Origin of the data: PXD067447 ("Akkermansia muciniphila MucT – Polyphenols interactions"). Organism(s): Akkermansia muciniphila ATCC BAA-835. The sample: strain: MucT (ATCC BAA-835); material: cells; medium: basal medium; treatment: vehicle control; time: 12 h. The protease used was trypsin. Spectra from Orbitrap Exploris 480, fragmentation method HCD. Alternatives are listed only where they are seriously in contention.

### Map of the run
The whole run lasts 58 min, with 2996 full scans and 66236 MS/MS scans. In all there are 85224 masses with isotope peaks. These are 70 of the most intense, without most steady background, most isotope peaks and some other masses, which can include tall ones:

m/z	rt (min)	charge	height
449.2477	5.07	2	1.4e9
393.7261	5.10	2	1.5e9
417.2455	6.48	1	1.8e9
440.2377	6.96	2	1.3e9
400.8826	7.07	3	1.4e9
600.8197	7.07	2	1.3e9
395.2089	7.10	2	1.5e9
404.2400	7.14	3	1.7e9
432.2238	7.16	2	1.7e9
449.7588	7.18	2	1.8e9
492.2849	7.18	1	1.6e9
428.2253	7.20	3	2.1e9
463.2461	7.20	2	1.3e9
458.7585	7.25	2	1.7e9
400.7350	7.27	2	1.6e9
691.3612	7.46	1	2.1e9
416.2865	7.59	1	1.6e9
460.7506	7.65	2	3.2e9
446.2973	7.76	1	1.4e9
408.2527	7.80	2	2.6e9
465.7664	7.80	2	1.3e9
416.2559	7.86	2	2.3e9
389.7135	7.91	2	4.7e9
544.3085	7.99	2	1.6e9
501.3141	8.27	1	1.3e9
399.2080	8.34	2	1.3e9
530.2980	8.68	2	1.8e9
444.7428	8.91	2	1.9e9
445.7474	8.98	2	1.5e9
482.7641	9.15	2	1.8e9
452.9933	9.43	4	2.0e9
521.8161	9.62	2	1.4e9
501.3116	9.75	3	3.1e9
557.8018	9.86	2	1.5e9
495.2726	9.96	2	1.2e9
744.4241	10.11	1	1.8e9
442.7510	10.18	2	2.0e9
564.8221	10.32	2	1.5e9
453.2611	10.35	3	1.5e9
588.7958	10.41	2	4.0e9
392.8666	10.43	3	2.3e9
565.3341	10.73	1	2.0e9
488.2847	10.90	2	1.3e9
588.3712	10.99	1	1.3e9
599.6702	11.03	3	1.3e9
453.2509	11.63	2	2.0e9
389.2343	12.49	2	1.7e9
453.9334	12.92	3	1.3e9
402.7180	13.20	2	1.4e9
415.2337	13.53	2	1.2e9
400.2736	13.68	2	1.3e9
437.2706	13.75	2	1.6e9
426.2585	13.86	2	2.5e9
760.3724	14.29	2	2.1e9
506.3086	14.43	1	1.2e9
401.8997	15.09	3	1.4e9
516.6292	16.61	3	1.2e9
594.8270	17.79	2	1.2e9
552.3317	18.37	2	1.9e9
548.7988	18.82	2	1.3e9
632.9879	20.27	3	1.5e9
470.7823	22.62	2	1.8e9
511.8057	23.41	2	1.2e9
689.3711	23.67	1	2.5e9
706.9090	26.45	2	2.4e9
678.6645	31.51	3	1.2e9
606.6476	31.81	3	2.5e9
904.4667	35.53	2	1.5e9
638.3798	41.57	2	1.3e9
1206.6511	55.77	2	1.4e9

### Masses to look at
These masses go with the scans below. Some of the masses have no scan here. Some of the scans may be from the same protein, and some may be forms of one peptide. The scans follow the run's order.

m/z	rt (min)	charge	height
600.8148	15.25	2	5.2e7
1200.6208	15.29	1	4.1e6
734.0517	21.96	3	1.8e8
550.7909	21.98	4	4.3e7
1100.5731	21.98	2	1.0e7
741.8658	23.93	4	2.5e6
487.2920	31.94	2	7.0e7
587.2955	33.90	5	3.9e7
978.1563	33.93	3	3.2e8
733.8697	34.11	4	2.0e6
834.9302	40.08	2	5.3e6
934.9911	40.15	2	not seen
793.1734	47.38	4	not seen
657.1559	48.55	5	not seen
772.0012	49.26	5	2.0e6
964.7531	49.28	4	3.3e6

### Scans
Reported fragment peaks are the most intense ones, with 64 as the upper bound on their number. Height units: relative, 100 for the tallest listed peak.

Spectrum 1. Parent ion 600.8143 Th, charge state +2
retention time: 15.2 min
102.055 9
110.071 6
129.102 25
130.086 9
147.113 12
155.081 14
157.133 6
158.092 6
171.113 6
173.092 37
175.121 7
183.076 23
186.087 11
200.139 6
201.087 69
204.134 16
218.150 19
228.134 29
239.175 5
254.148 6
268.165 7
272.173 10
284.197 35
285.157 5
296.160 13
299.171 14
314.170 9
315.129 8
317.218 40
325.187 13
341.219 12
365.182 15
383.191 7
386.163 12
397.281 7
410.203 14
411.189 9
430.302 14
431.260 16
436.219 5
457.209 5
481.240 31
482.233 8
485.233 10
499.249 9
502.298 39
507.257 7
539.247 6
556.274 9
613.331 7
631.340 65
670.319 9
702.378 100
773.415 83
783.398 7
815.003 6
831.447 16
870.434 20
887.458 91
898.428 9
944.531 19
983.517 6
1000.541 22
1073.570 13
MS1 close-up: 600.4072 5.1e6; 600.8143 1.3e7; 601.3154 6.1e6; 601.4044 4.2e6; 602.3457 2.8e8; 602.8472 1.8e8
Possible identities:
1) EALNAAEANVAK (confidence 0.99)
Assigned peaks: y1 147.113 | y2 218.150 | y3 317.218 | y4 431.260 | y5 502.298 | y6 631.340 | y7 702.378 | y8 773.415 | y9 887.458 | y10 1000.541 | b2 201.087 | b3 314.170 | b5 499.249 | y1-H2O 129.102 | y1-NH3 130.086 | y2-H2O 200.139 | y6-H2O 613.331 | y9-NH3 870.434 | y10-NH3 983.517 | b2-H2O 183.076 | b3-H2O 296.160 | b4-H2O 410.203 | b4-NH3 411.189 | b5-H2O 481.240 | a1 102.055 | a2 173.092 | internal NA-CO 158.092 | internal VA 171.113 | internal NA 186.087 | internal LN 228.134 | internal ANV 285.157 | internal ALN 299.171 | internal EAN 315.129

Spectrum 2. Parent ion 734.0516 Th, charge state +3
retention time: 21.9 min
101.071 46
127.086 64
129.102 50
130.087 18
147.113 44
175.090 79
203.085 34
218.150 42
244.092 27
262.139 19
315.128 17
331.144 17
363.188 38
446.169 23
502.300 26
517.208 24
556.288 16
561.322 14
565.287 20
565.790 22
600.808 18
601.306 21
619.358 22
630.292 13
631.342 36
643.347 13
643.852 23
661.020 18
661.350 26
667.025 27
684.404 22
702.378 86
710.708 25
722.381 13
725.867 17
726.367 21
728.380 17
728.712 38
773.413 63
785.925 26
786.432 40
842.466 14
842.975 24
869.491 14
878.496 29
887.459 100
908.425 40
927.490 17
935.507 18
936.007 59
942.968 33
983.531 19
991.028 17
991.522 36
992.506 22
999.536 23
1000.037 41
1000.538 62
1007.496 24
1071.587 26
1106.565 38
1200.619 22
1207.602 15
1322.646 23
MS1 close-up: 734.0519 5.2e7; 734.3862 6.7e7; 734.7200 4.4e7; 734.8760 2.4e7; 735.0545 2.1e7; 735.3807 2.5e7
Against scan 1, this peptide measures about 999.52 Da heavier. The peaks in common include that scan's y1, y2, y5, y6, y7, y8 and y9.
Possible identities:
1) AMQDALKNKEALNAAEANVAK (confidence 0.99)
Assigned peaks: y1 147.113 | y2 218.150 | y5 502.300 | y6 631.342 | y7 702.378 | y8 773.413 | y9 887.459 | y11 1071.587 | y15++ 785.925 | y16++ 842.466 | y18++ 935.507 | y19++ 999.536 | b2 203.085 | b3 331.144 | b4 446.169 | b5 517.208 | b6 630.292 | b10++ 565.287 | b11++ 600.808 | y1-H2O 129.102 | y1-NH3 130.087 | y19-NH3++ 991.028 | b10-H2O++ 556.288 | a2 175.090 | p-NH3+++ 728.380 | internal QD 244.092 | internal QDA 315.128 | immonium Q 101.071 | b10++ isotope 565.790 | b11++ isotope 601.306 | p-NH3+++ isotope 728.712 | y15++ isotope 786.432 | y16++ isotope 842.975 | y19-NH3++ isotope 991.522 | y19++ isotope 1000.037 | y19++ 2nd isotope 1000.538
Probably co-isolated: RFPGYATDVVTDK (2+, m/z 734.87): y2 262.139 | y3 363.188 | y5 561.322 | b8 908.425 | b9 1007.496 | b10 1106.565 | b12 1322.646

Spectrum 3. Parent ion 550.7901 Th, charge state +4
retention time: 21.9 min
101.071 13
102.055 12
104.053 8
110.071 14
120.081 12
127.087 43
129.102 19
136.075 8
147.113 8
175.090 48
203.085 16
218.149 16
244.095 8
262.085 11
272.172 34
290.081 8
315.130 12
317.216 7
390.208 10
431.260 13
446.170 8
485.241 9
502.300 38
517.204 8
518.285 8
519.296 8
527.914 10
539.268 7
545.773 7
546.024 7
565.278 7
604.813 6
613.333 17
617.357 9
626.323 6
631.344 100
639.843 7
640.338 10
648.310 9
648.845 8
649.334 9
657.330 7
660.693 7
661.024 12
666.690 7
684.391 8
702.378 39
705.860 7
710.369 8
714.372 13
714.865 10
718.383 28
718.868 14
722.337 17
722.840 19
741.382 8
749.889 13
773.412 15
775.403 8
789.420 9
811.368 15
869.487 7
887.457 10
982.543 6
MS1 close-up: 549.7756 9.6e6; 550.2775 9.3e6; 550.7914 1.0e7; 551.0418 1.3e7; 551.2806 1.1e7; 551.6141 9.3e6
The same neutral mass as scan 2, at another charge and at about the same time. Shared peaks include that scan's b10++, y1, y2, y5, y6, y7, y8 and y9.
Possible identities:
1) AMQDALKNKEALNAAEANVAK (confidence 0.99)
Assigned peaks: y1 147.113 | y2 218.149 | y3 317.216 | y4 431.260 | y5 502.300 | y6 631.344 | y7 702.378 | y8 773.412 | y9 887.457 | y19+++ 666.690 | y20+++ 710.369 | b2 203.085 | b4 446.170 | b5 517.204 | b10++ 565.278 | b13++ 714.372 | b14++ 749.889 | y1-H2O 129.102 | y6-H2O 613.333 | y10-H2O 982.543 | y17-NH3++ 869.487 | b12-NH3++ 648.845 | b13-NH3++ 705.860 | b14-NH3++ 741.382 | a2 175.090 | internal QDA 315.130 | immonium Q 101.071 | immonium E 102.055 | immonium M 104.053

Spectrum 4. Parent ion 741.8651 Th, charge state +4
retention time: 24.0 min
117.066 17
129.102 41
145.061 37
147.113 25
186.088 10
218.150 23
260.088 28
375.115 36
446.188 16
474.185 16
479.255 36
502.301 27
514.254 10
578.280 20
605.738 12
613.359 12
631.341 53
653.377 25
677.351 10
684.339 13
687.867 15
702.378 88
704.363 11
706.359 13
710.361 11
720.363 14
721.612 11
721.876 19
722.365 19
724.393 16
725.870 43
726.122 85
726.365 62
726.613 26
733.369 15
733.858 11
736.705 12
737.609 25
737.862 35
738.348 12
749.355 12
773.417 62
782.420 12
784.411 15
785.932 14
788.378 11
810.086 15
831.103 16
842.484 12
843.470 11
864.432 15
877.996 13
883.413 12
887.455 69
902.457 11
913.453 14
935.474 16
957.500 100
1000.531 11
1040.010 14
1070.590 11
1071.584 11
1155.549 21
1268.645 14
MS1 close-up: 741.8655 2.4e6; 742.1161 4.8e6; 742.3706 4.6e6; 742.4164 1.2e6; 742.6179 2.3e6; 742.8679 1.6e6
Relative to scan 2, this peptide measures about 764.30 Da heavier. The peaks in common include scan 2's y2, y5, y6, y7, y8, y9, y11 and y15++.
Possible identities:
1) SGDDVM[Oxidation]KAM[Oxidation]QDALKNKEALNAAEANVAK (confidence 0.99)
Assigned peaks: y1 147.113 | y2 218.150 | y5 502.301 | y6 631.341 | y7 702.378 | y8 773.417 | y9 887.455 | y10 1000.531 | y11 1071.584 | y14++ 721.876 | y15++ 785.932 | y17++ 877.996 | y23+++ 831.103 | y25+++ 902.457 | b2 145.061 | b3 260.088 | b4 375.115 | b5 474.185 | b11++ 605.738 | b25+++ 883.413 | y1-H2O 129.102 | a2 117.066 | a5 446.188 | p-CH4SO++++ 725.870 | p-NH3++++ 737.609 | internal NA 186.088 | p-CH4SO++++ isotope 726.122 | p-NH3++++ isotope 737.862

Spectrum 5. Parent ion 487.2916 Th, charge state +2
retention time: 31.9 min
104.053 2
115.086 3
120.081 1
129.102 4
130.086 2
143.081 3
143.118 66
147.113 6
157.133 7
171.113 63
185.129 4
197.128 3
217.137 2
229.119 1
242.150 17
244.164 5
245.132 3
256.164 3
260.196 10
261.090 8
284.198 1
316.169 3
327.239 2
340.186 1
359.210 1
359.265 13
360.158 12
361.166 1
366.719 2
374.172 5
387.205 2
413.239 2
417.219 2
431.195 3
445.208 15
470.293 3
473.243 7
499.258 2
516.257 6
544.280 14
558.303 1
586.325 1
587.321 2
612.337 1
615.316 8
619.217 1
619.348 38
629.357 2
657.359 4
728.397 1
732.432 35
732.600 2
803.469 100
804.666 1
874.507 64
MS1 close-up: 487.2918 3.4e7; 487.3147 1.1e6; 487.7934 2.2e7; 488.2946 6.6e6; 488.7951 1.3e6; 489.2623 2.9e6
Possible identities:
1) VAALMEVLK (confidence 0.99)
Assigned peaks: y1 147.113 | y2 260.196 | y3 359.265 | y5 619.348 | y6 732.432 | y6++ 366.719 | y7 803.469 | y8 874.507 | b2 171.113 | b3 242.150 | b6 615.316 | y1-H2O 129.102 | y1-NH3 130.086 | y4-H2O 470.293 | a2 143.118 | a6 587.321 | internal AA-CO 115.086 | internal AA 143.081 | internal AL-CO 157.133 | internal AL 185.129 | internal LM-CO 217.137 | internal EV 229.119 | internal LM 245.132 | internal AAL 256.164 | internal ME 261.090 | internal ALM 316.169 | internal MEV 360.158 | internal LME 374.172 | internal AALM 387.205 | internal ALME 445.208 | internal LMEV 473.243 | immonium M 104.053

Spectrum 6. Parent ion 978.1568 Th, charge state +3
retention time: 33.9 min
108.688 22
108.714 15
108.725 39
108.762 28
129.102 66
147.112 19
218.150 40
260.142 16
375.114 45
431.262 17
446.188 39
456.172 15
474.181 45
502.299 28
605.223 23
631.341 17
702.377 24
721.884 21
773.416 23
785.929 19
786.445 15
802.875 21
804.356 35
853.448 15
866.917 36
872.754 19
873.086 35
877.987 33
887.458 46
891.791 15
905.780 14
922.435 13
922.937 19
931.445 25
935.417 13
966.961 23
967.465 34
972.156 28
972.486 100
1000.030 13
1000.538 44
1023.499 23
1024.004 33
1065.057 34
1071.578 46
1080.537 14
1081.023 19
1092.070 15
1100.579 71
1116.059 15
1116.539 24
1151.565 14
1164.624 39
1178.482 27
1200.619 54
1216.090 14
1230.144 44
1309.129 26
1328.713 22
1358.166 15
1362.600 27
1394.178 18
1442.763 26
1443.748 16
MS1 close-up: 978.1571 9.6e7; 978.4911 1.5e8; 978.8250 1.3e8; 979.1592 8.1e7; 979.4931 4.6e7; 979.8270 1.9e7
Relative to scan 4, this peptide measures about 31.98 Da lighter. The peaks in common include that scan's y7, y8, y9, y10, y11, y14++, y15++ and y17++. Moved by the same mass, divided by the ion's charge: that scan's y25+++ to 891.791.
Possible identities:
1) SGDDVMKAMQDALKNKEALNAAEANVAK (confidence 0.99)
Assigned peaks: y1 147.112 | y2 218.150 | y4 431.262 | y5 502.299 | y6 631.341 | y7 702.377 | y8 773.416 | y9 887.458 | y10 1000.538 | y11 1071.578 | y12 1200.619 | y13 1328.713 | y14 1442.763 | y14++ 721.884 | y15++ 785.929 | y17++ 877.987 | y20++ 1065.057 | y21++ 1100.579 | y22++ 1164.624 | y23++ 1230.144 | y25+++ 891.791 | b4 375.114 | b5 474.181 | b6 605.223 | b8 804.356 | b11 1178.482 | b13 1362.600 | b15++ 802.875 | b16++ 866.917 | b17++ 931.445 | b18++ 966.961 | b19++ 1023.499 | b20++ 1080.537 | b21++ 1116.059 | b22++ 1151.565 | b23++ 1216.090 | b26++ 1358.166 | y1-H2O 129.102 | y21-NH3++ 1092.070 | b5-H2O 456.172 | b17-H2O++ 922.435 | b17-NH3++ 922.937 | a5 446.188 | p-H2O+++ 972.156 | p-NH3+++ 972.486 | internal MK 260.142 | b18++ isotope 967.465 | b19++ isotope 1024.004

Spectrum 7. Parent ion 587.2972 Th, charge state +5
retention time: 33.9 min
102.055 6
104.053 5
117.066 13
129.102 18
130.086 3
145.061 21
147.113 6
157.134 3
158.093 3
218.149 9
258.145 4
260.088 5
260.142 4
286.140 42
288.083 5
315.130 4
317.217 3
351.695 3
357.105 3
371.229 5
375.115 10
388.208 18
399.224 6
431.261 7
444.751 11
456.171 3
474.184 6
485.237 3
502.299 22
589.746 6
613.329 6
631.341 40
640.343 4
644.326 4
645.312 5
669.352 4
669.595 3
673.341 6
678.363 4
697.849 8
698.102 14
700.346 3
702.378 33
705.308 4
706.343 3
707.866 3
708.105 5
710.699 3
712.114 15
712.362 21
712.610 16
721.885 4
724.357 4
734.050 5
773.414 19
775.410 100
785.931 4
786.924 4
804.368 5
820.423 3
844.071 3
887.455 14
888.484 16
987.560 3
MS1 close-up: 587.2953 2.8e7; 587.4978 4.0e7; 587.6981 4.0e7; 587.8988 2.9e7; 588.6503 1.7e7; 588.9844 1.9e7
Same neutral mass as scan 6, at another charge and at about the same time. The peaks in common include that scan's y4, y5, y6, y7, y8, y9, y14++ and y15++.
Possible identities:
1) SGDDVMKAMQDALKNKEALNAAEANVAK (confidence 0.99)
Assigned peaks: y1 147.113 | y2 218.149 | y3 317.217 | y4 431.261 | y5 502.299 | y6 631.341 | y7 702.378 | y7++ 351.695 | y8 773.414 | y9 887.455 | y14++ 721.885 | y15++ 785.931 | y21+++ 734.050 | y23+++ 820.423 | b2 145.061 | b3 260.088 | b4 375.115 | b5 474.184 | b11++ 589.746 | y1-H2O 129.102 | y1-NH3 130.086 | y6-H2O 613.329 | b4-H2O 357.105 | b5-H2O 456.171 | a2 117.066 | internal KE 258.145 | internal MK 260.142 | internal GDD 288.083 | internal QDA 315.130 | immonium E 102.055 | immonium M 104.053

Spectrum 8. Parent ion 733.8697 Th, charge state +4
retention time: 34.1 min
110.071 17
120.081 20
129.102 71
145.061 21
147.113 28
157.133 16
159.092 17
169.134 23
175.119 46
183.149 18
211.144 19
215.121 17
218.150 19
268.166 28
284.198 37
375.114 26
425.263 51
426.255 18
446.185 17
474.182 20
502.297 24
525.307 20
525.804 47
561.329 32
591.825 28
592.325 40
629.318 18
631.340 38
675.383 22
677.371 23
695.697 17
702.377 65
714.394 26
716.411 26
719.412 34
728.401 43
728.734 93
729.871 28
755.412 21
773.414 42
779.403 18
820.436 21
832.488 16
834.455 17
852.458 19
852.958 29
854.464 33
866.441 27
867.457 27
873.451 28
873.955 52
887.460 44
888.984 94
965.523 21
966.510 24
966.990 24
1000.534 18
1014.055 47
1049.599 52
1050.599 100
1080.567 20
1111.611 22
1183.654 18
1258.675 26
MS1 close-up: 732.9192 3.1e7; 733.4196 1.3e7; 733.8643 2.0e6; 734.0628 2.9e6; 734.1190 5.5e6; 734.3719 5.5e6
Same neutral mass as scan 7, at another charge and at about the same time. Recurring here: that scan's y1, y2, y5, y6, y7, y8, y9 and y23+++.
Possible identities:
1) SGDDVMKAMQDALKNKEALNAAEANVAK (confidence 0.90)
Assigned peaks: y1 147.113 | y2 218.150 | y5 502.297 | y6 631.340 | y7 702.377 | y8 773.414 | y9 887.460 | y10 1000.534 | y23+++ 820.436 | b2 145.061 | b4 375.114 | b5 474.182 | y1-H2O 129.102 | a5 446.185

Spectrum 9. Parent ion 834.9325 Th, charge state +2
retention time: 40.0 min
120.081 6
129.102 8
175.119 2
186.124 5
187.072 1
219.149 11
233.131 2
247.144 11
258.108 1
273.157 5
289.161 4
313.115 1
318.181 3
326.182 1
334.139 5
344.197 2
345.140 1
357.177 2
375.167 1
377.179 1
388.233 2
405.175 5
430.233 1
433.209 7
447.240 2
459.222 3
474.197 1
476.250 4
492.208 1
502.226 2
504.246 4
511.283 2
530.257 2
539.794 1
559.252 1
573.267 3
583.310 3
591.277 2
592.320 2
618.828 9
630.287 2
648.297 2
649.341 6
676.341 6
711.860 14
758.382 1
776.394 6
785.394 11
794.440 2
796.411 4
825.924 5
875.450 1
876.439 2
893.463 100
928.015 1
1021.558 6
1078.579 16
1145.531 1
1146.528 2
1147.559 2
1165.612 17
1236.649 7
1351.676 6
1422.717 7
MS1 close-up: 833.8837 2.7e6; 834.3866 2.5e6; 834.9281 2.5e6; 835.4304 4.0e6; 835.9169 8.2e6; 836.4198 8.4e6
Possible identities:
1) VFADASGKPFGGFVGGR (confidence 0.99)
Assigned peaks: y1 175.119 | y3 289.161 | y4 388.233 | y6 592.320 | y7 649.341 | y8 796.411 | y9 893.463 | y9++ 447.240 | y10 1021.558 | y10++ 511.283 | y11 1078.579 | y11++ 539.794 | y12 1165.612 | y12++ 583.310 | y13 1236.649 | y13++ 618.828 | y14 1351.676 | y14++ 676.341 | y15 1422.717 | y15++ 711.860 | y16++ 785.394 | b2 247.144 | b3 318.181 | b4 433.209 | b5 504.246 | b6 591.277 | b7 648.297 | b8 776.394 | y9-NH3 876.439 | b6-H2O 573.267 | b7-H2O 630.287 | b8-H2O 758.382 | a2 219.149 | a5 476.250 | p-H2O++ 825.924 | internal GK 186.124 | internal AD 187.072 | internal ADA 258.108 | internal SGK 273.157 | internal FAD 334.139 | internal ADAS 345.140 | internal FADA 405.175 | immonium F 120.081

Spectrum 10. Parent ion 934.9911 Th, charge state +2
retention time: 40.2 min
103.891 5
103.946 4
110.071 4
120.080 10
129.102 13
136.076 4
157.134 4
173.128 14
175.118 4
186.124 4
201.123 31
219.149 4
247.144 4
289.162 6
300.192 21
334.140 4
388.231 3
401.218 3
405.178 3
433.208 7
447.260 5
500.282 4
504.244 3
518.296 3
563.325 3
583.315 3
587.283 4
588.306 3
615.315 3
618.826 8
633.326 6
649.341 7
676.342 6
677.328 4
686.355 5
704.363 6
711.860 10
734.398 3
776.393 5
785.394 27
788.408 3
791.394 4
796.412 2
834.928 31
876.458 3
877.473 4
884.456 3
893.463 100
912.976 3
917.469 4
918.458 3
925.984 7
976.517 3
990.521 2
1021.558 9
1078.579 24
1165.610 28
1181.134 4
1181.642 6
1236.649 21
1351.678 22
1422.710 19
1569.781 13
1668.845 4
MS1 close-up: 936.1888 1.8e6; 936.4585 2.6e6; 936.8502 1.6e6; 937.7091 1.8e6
Relative to scan 9, the neutral mass is about 200.12 Da heavier. Recurring here: that scan's y12++, y13, y13++, y14, y14++, y15, y15++ and y16++. Moved by the same mass: scan 9's b2 to 447.260 (b4 here), b3 to 518.296 (b5 here), b4 to 633.326 (b6 here), b5 to 704.363 (b7 here), b6 to 791.394 (b8 here).
Possible identities:
1) TVVFADASGKPFGGFVGGR (confidence 0.99)
Assigned peaks: y1 175.118 | y3 289.162 | y4 388.231 | y7 649.341 | y8 796.412 | y9 893.463 | y10 1021.558 | y11 1078.579 | y12 1165.610 | y12++ 583.315 | y13 1236.649 | y13++ 618.826 | y14 1351.678 | y14++ 676.342 | y15 1422.710 | y15++ 711.860 | y16 1569.781 | y16++ 785.394 | y17 1668.845 | y17++ 834.928 | y18++ 884.456 | b2 201.123 | b3 300.192 | b4 447.260 | b5 518.296 | b6 633.326 | b7 704.363 | b8 791.394 | b10 976.517 | y16-H2O++ 776.393 | b5-H2O 500.282 | b6-H2O 615.315 | b7-H2O 686.355 | a2 173.128 | p-H2O++ 925.984 | internal GK 186.124 | internal VF-CO 219.149 | internal VF 247.144 | internal FAD 334.140 | internal FADA 405.178 | internal VFAD 433.208 | immonium F 120.080

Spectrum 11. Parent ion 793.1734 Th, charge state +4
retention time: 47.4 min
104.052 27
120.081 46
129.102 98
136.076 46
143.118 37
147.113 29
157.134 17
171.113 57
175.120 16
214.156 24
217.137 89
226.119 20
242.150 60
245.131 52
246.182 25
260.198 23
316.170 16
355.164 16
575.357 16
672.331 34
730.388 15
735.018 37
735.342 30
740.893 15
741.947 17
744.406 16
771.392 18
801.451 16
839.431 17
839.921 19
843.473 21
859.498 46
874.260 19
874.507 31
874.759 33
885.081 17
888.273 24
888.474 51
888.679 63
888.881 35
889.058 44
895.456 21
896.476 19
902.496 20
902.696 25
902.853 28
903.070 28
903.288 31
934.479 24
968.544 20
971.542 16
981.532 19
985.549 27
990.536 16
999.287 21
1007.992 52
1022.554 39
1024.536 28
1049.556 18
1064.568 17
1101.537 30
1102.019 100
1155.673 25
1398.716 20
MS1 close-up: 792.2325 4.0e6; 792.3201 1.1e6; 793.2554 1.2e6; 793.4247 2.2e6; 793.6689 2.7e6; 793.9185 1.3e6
Relative to scan 5, this peptide measures about 2196.10 Da heavier. Shared peaks include scan 5's b2, b3, y1 and y2.
Possible identities:
1) VAALM[Oxidation]EVLKLAPQEYVDNFYGDVKAEIK (confidence 0.90)
Assigned peaks: y1 147.113 | y2 260.198 | y8 859.498 | y9 1022.554 | y12 1398.716 | y17++ 1007.992 | y17+++ 672.331 | b2 171.113 | b3 242.150 | b7 730.388 | b8 843.473 | b9 971.542 | b11 1155.673 | y1-H2O 129.102 | a2 143.118 | a3 214.156 | internal PQE 355.164 | immonium M 104.052 | immonium F 120.081 | immonium Y 136.076

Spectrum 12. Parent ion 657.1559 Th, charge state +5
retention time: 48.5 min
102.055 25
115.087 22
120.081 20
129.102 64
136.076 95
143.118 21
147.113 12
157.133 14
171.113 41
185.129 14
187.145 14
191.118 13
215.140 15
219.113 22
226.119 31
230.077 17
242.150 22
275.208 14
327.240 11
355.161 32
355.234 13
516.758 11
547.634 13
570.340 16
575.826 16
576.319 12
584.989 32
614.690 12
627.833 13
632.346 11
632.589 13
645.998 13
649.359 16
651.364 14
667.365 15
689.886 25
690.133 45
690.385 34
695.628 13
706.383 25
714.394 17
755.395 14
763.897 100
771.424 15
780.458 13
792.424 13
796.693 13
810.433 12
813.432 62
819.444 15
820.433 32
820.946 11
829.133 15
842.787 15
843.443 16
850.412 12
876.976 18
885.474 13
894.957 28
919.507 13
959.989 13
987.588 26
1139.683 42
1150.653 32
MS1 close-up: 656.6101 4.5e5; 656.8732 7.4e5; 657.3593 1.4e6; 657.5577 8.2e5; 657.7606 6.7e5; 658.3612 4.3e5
Relative to scan 5, the neutral mass is about 2308.17 Da heavier. Recurring here: scan 5's b2, b3 and y1.
Possible identities:
1) VAALMEVLKLAPQEYVDNFYGDVKAEIKK (confidence 0.99)
Assigned peaks: y1 147.113 | y2 275.208 | y9 987.588 | y10 1150.653 | y10++ 575.826 | y11++ 649.359 | y12++ 706.383 | y13++ 763.897 | y14++ 813.432 | y15++ 894.957 | b2 171.113 | b3 242.150 | b4 355.234 | b7 714.394 | b11 1139.683 | b11++ 570.340 | y1-H2O 129.102 | b15-NH3++ 820.433 | a2 143.118 | a4 327.240 | internal AL-CO 157.133 | internal AL 185.129 | internal PQ 226.119 | internal DN 230.077 | internal PQE 355.161 | immonium E 102.055 | immonium F 120.081 | immonium Y 136.076

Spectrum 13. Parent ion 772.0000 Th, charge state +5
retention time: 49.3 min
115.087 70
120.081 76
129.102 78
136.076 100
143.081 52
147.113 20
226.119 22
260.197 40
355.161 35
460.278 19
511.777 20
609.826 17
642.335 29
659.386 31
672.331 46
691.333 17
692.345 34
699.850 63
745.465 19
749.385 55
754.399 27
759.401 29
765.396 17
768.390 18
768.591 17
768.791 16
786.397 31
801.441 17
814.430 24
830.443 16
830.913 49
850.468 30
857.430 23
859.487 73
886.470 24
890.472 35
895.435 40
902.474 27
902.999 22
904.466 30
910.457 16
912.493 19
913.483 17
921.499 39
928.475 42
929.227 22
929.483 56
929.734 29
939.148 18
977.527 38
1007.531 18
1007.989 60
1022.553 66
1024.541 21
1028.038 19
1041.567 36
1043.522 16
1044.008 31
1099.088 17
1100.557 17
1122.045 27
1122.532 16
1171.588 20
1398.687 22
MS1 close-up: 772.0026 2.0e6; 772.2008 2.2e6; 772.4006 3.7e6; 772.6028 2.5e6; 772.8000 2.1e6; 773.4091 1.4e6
Against scan 11, this peptide measures about 686.30 Da heavier. The peaks in common include that scan's y1, y2, y8, y9, y12, y17++ and y17+++. Shifted by that mass: that scan's b2 to 857.430 (b9 here).
Possible identities:
1) AATDEAKVAALM[Oxidation]EVLKLAPQEYVDNFYGDVKAEIK (confidence 0.99)
Assigned peaks: y1 147.113 | y2 260.197 | y4 460.278 | y8 859.487 | y9 1022.553 | y9++ 511.777 | y11++ 642.335 | y12 1398.687 | y12++ 699.850 | y13++ 749.385 | y14++ 830.913 | y15++ 895.435 | y17++ 1007.989 | y17+++ 672.331 | y18++ 1043.522 | y24+++ 939.148 | b2 143.081 | b8 786.397 | b9 857.430 | b10 928.475 | b11 1041.567 | b15++ 765.396 | b18++ 921.499 | y1-H2O 129.102 | y12-NH3++ 691.333 | b3-H2O 226.119 | b10-H2O 910.457 | b11-NH3 1024.541 | b18-H2O++ 912.493 | a2 115.087 | p-H2O^5 768.390 | p-NH3^5 768.591 | internal PQE 355.161 | immonium F 120.081 | immonium Y 136.076 | p-NH3^5 isotope 768.791

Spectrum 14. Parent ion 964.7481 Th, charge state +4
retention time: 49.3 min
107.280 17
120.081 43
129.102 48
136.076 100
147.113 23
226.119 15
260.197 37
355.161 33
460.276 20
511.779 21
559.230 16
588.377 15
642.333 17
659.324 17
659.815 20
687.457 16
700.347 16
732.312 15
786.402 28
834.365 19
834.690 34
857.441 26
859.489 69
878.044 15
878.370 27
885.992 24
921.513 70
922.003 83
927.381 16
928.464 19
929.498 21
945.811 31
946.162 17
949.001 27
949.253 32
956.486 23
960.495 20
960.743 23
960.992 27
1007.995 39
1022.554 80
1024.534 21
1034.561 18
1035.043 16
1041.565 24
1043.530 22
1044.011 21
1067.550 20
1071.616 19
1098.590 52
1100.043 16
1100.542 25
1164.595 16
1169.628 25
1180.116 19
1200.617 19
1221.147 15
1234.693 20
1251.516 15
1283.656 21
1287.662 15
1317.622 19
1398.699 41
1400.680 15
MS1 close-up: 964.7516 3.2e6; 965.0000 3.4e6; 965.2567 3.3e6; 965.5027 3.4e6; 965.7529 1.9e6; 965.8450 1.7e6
The same neutral mass as scan 13, in a different charge state and at about the same time. The peaks in common include that scan's y4, y8, y9, y9++, y11++, y12, y17++ and y18++.
Possible identities:
1) AATDEAKVAALM[Oxidation]EVLKLAPQEYVDNFYGDVKAEIK (confidence 0.99)
Assigned peaks: y1 147.113 | y2 260.197 | y4 460.276 | y5 588.377 | y8 859.489 | y9 1022.554 | y9++ 511.779 | y10 1169.628 | y11 1283.656 | y11++ 642.333 | y12 1398.699 | y17++ 1007.995 | y18++ 1043.530 | y19++ 1100.043 | b6 559.230 | b8 786.402 | b9 857.441 | b10 928.464 | b11 1041.565 | b13 1317.622 | b13++ 659.324 | b17++ 885.992 | b18++ 921.513 | b21++ 1098.590 | b22++ 1180.116 | y1-H2O 129.102 | b3-H2O 226.119 | b11-NH3 1024.534 | b14-NH3++ 700.347 | b23-NH3++ 1221.147 | p-NH3++++ 960.495 | internal PQE 355.161 | immonium F 120.081 | immonium Y 136.076 | p-NH3++++ isotope 960.743 | p-NH3++++ 2nd isotope 960.992 | y19++ isotope 1100.542

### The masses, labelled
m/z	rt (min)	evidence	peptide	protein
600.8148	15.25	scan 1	EALNAAEANVAK	Thioredoxin domain (B2ULU7)
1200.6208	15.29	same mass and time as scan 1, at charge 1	EALNAAEANVAK	Thioredoxin domain (B2ULU7)
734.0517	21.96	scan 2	AMQDALKNKEALNAAEANVAK	Thioredoxin domain (B2ULU7)
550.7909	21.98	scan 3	AMQDALKNKEALNAAEANVAK	Thioredoxin domain (B2ULU7)
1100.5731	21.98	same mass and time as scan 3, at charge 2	AMQDALKNKEALNAAEANVAK	Thioredoxin domain (B2ULU7)
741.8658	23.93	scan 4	SGDDVM[Oxidation]KAM[Oxidation]QDALKNKEALNAAEANVAK	Thioredoxin domain (B2ULU7)
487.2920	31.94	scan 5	VAALMEVLK	Thioredoxin domain (B2ULU7)
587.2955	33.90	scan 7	SGDDVMKAMQDALKNKEALNAAEANVAK	Thioredoxin domain (B2ULU7)
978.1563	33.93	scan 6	SGDDVMKAMQDALKNKEALNAAEANVAK	Thioredoxin domain (B2ULU7)
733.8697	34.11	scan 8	SGDDVMKAMQDALKNKEALNAAEANVAK	Thioredoxin domain (B2ULU7)
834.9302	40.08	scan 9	VFADASGKPFGGFVGGR	Thioredoxin domain (B2ULU7)
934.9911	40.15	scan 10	TVVFADASGKPFGGFVGGR	Thioredoxin domain (B2ULU7)
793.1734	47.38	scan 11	VAALM[Oxidation]EVLKLAPQEYVDNFYGDVKAEIK	Thioredoxin domain (B2ULU7)
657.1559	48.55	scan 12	VAALMEVLKLAPQEYVDNFYGDVKAEIKK	Thioredoxin domain (B2ULU7)
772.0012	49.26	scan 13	AATDEAKVAALM[Oxidation]EVLKLAPQEYVDNFYGDVKAEIK	Thioredoxin domain (B2ULU7)
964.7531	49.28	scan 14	AATDEAKVAALM[Oxidation]EVLKLAPQEYVDNFYGDVKAEIK	Thioredoxin domain (B2ULU7)

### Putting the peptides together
- Scans 1, 2, 3, 4, 5, 6, 7, 8, 9, 10, 11, 12, 13 and 14: 9 peptides of Thioredoxin domain (Amuc_0147, B2ULU7). These scans cover residues 110-192 of its 321 residues.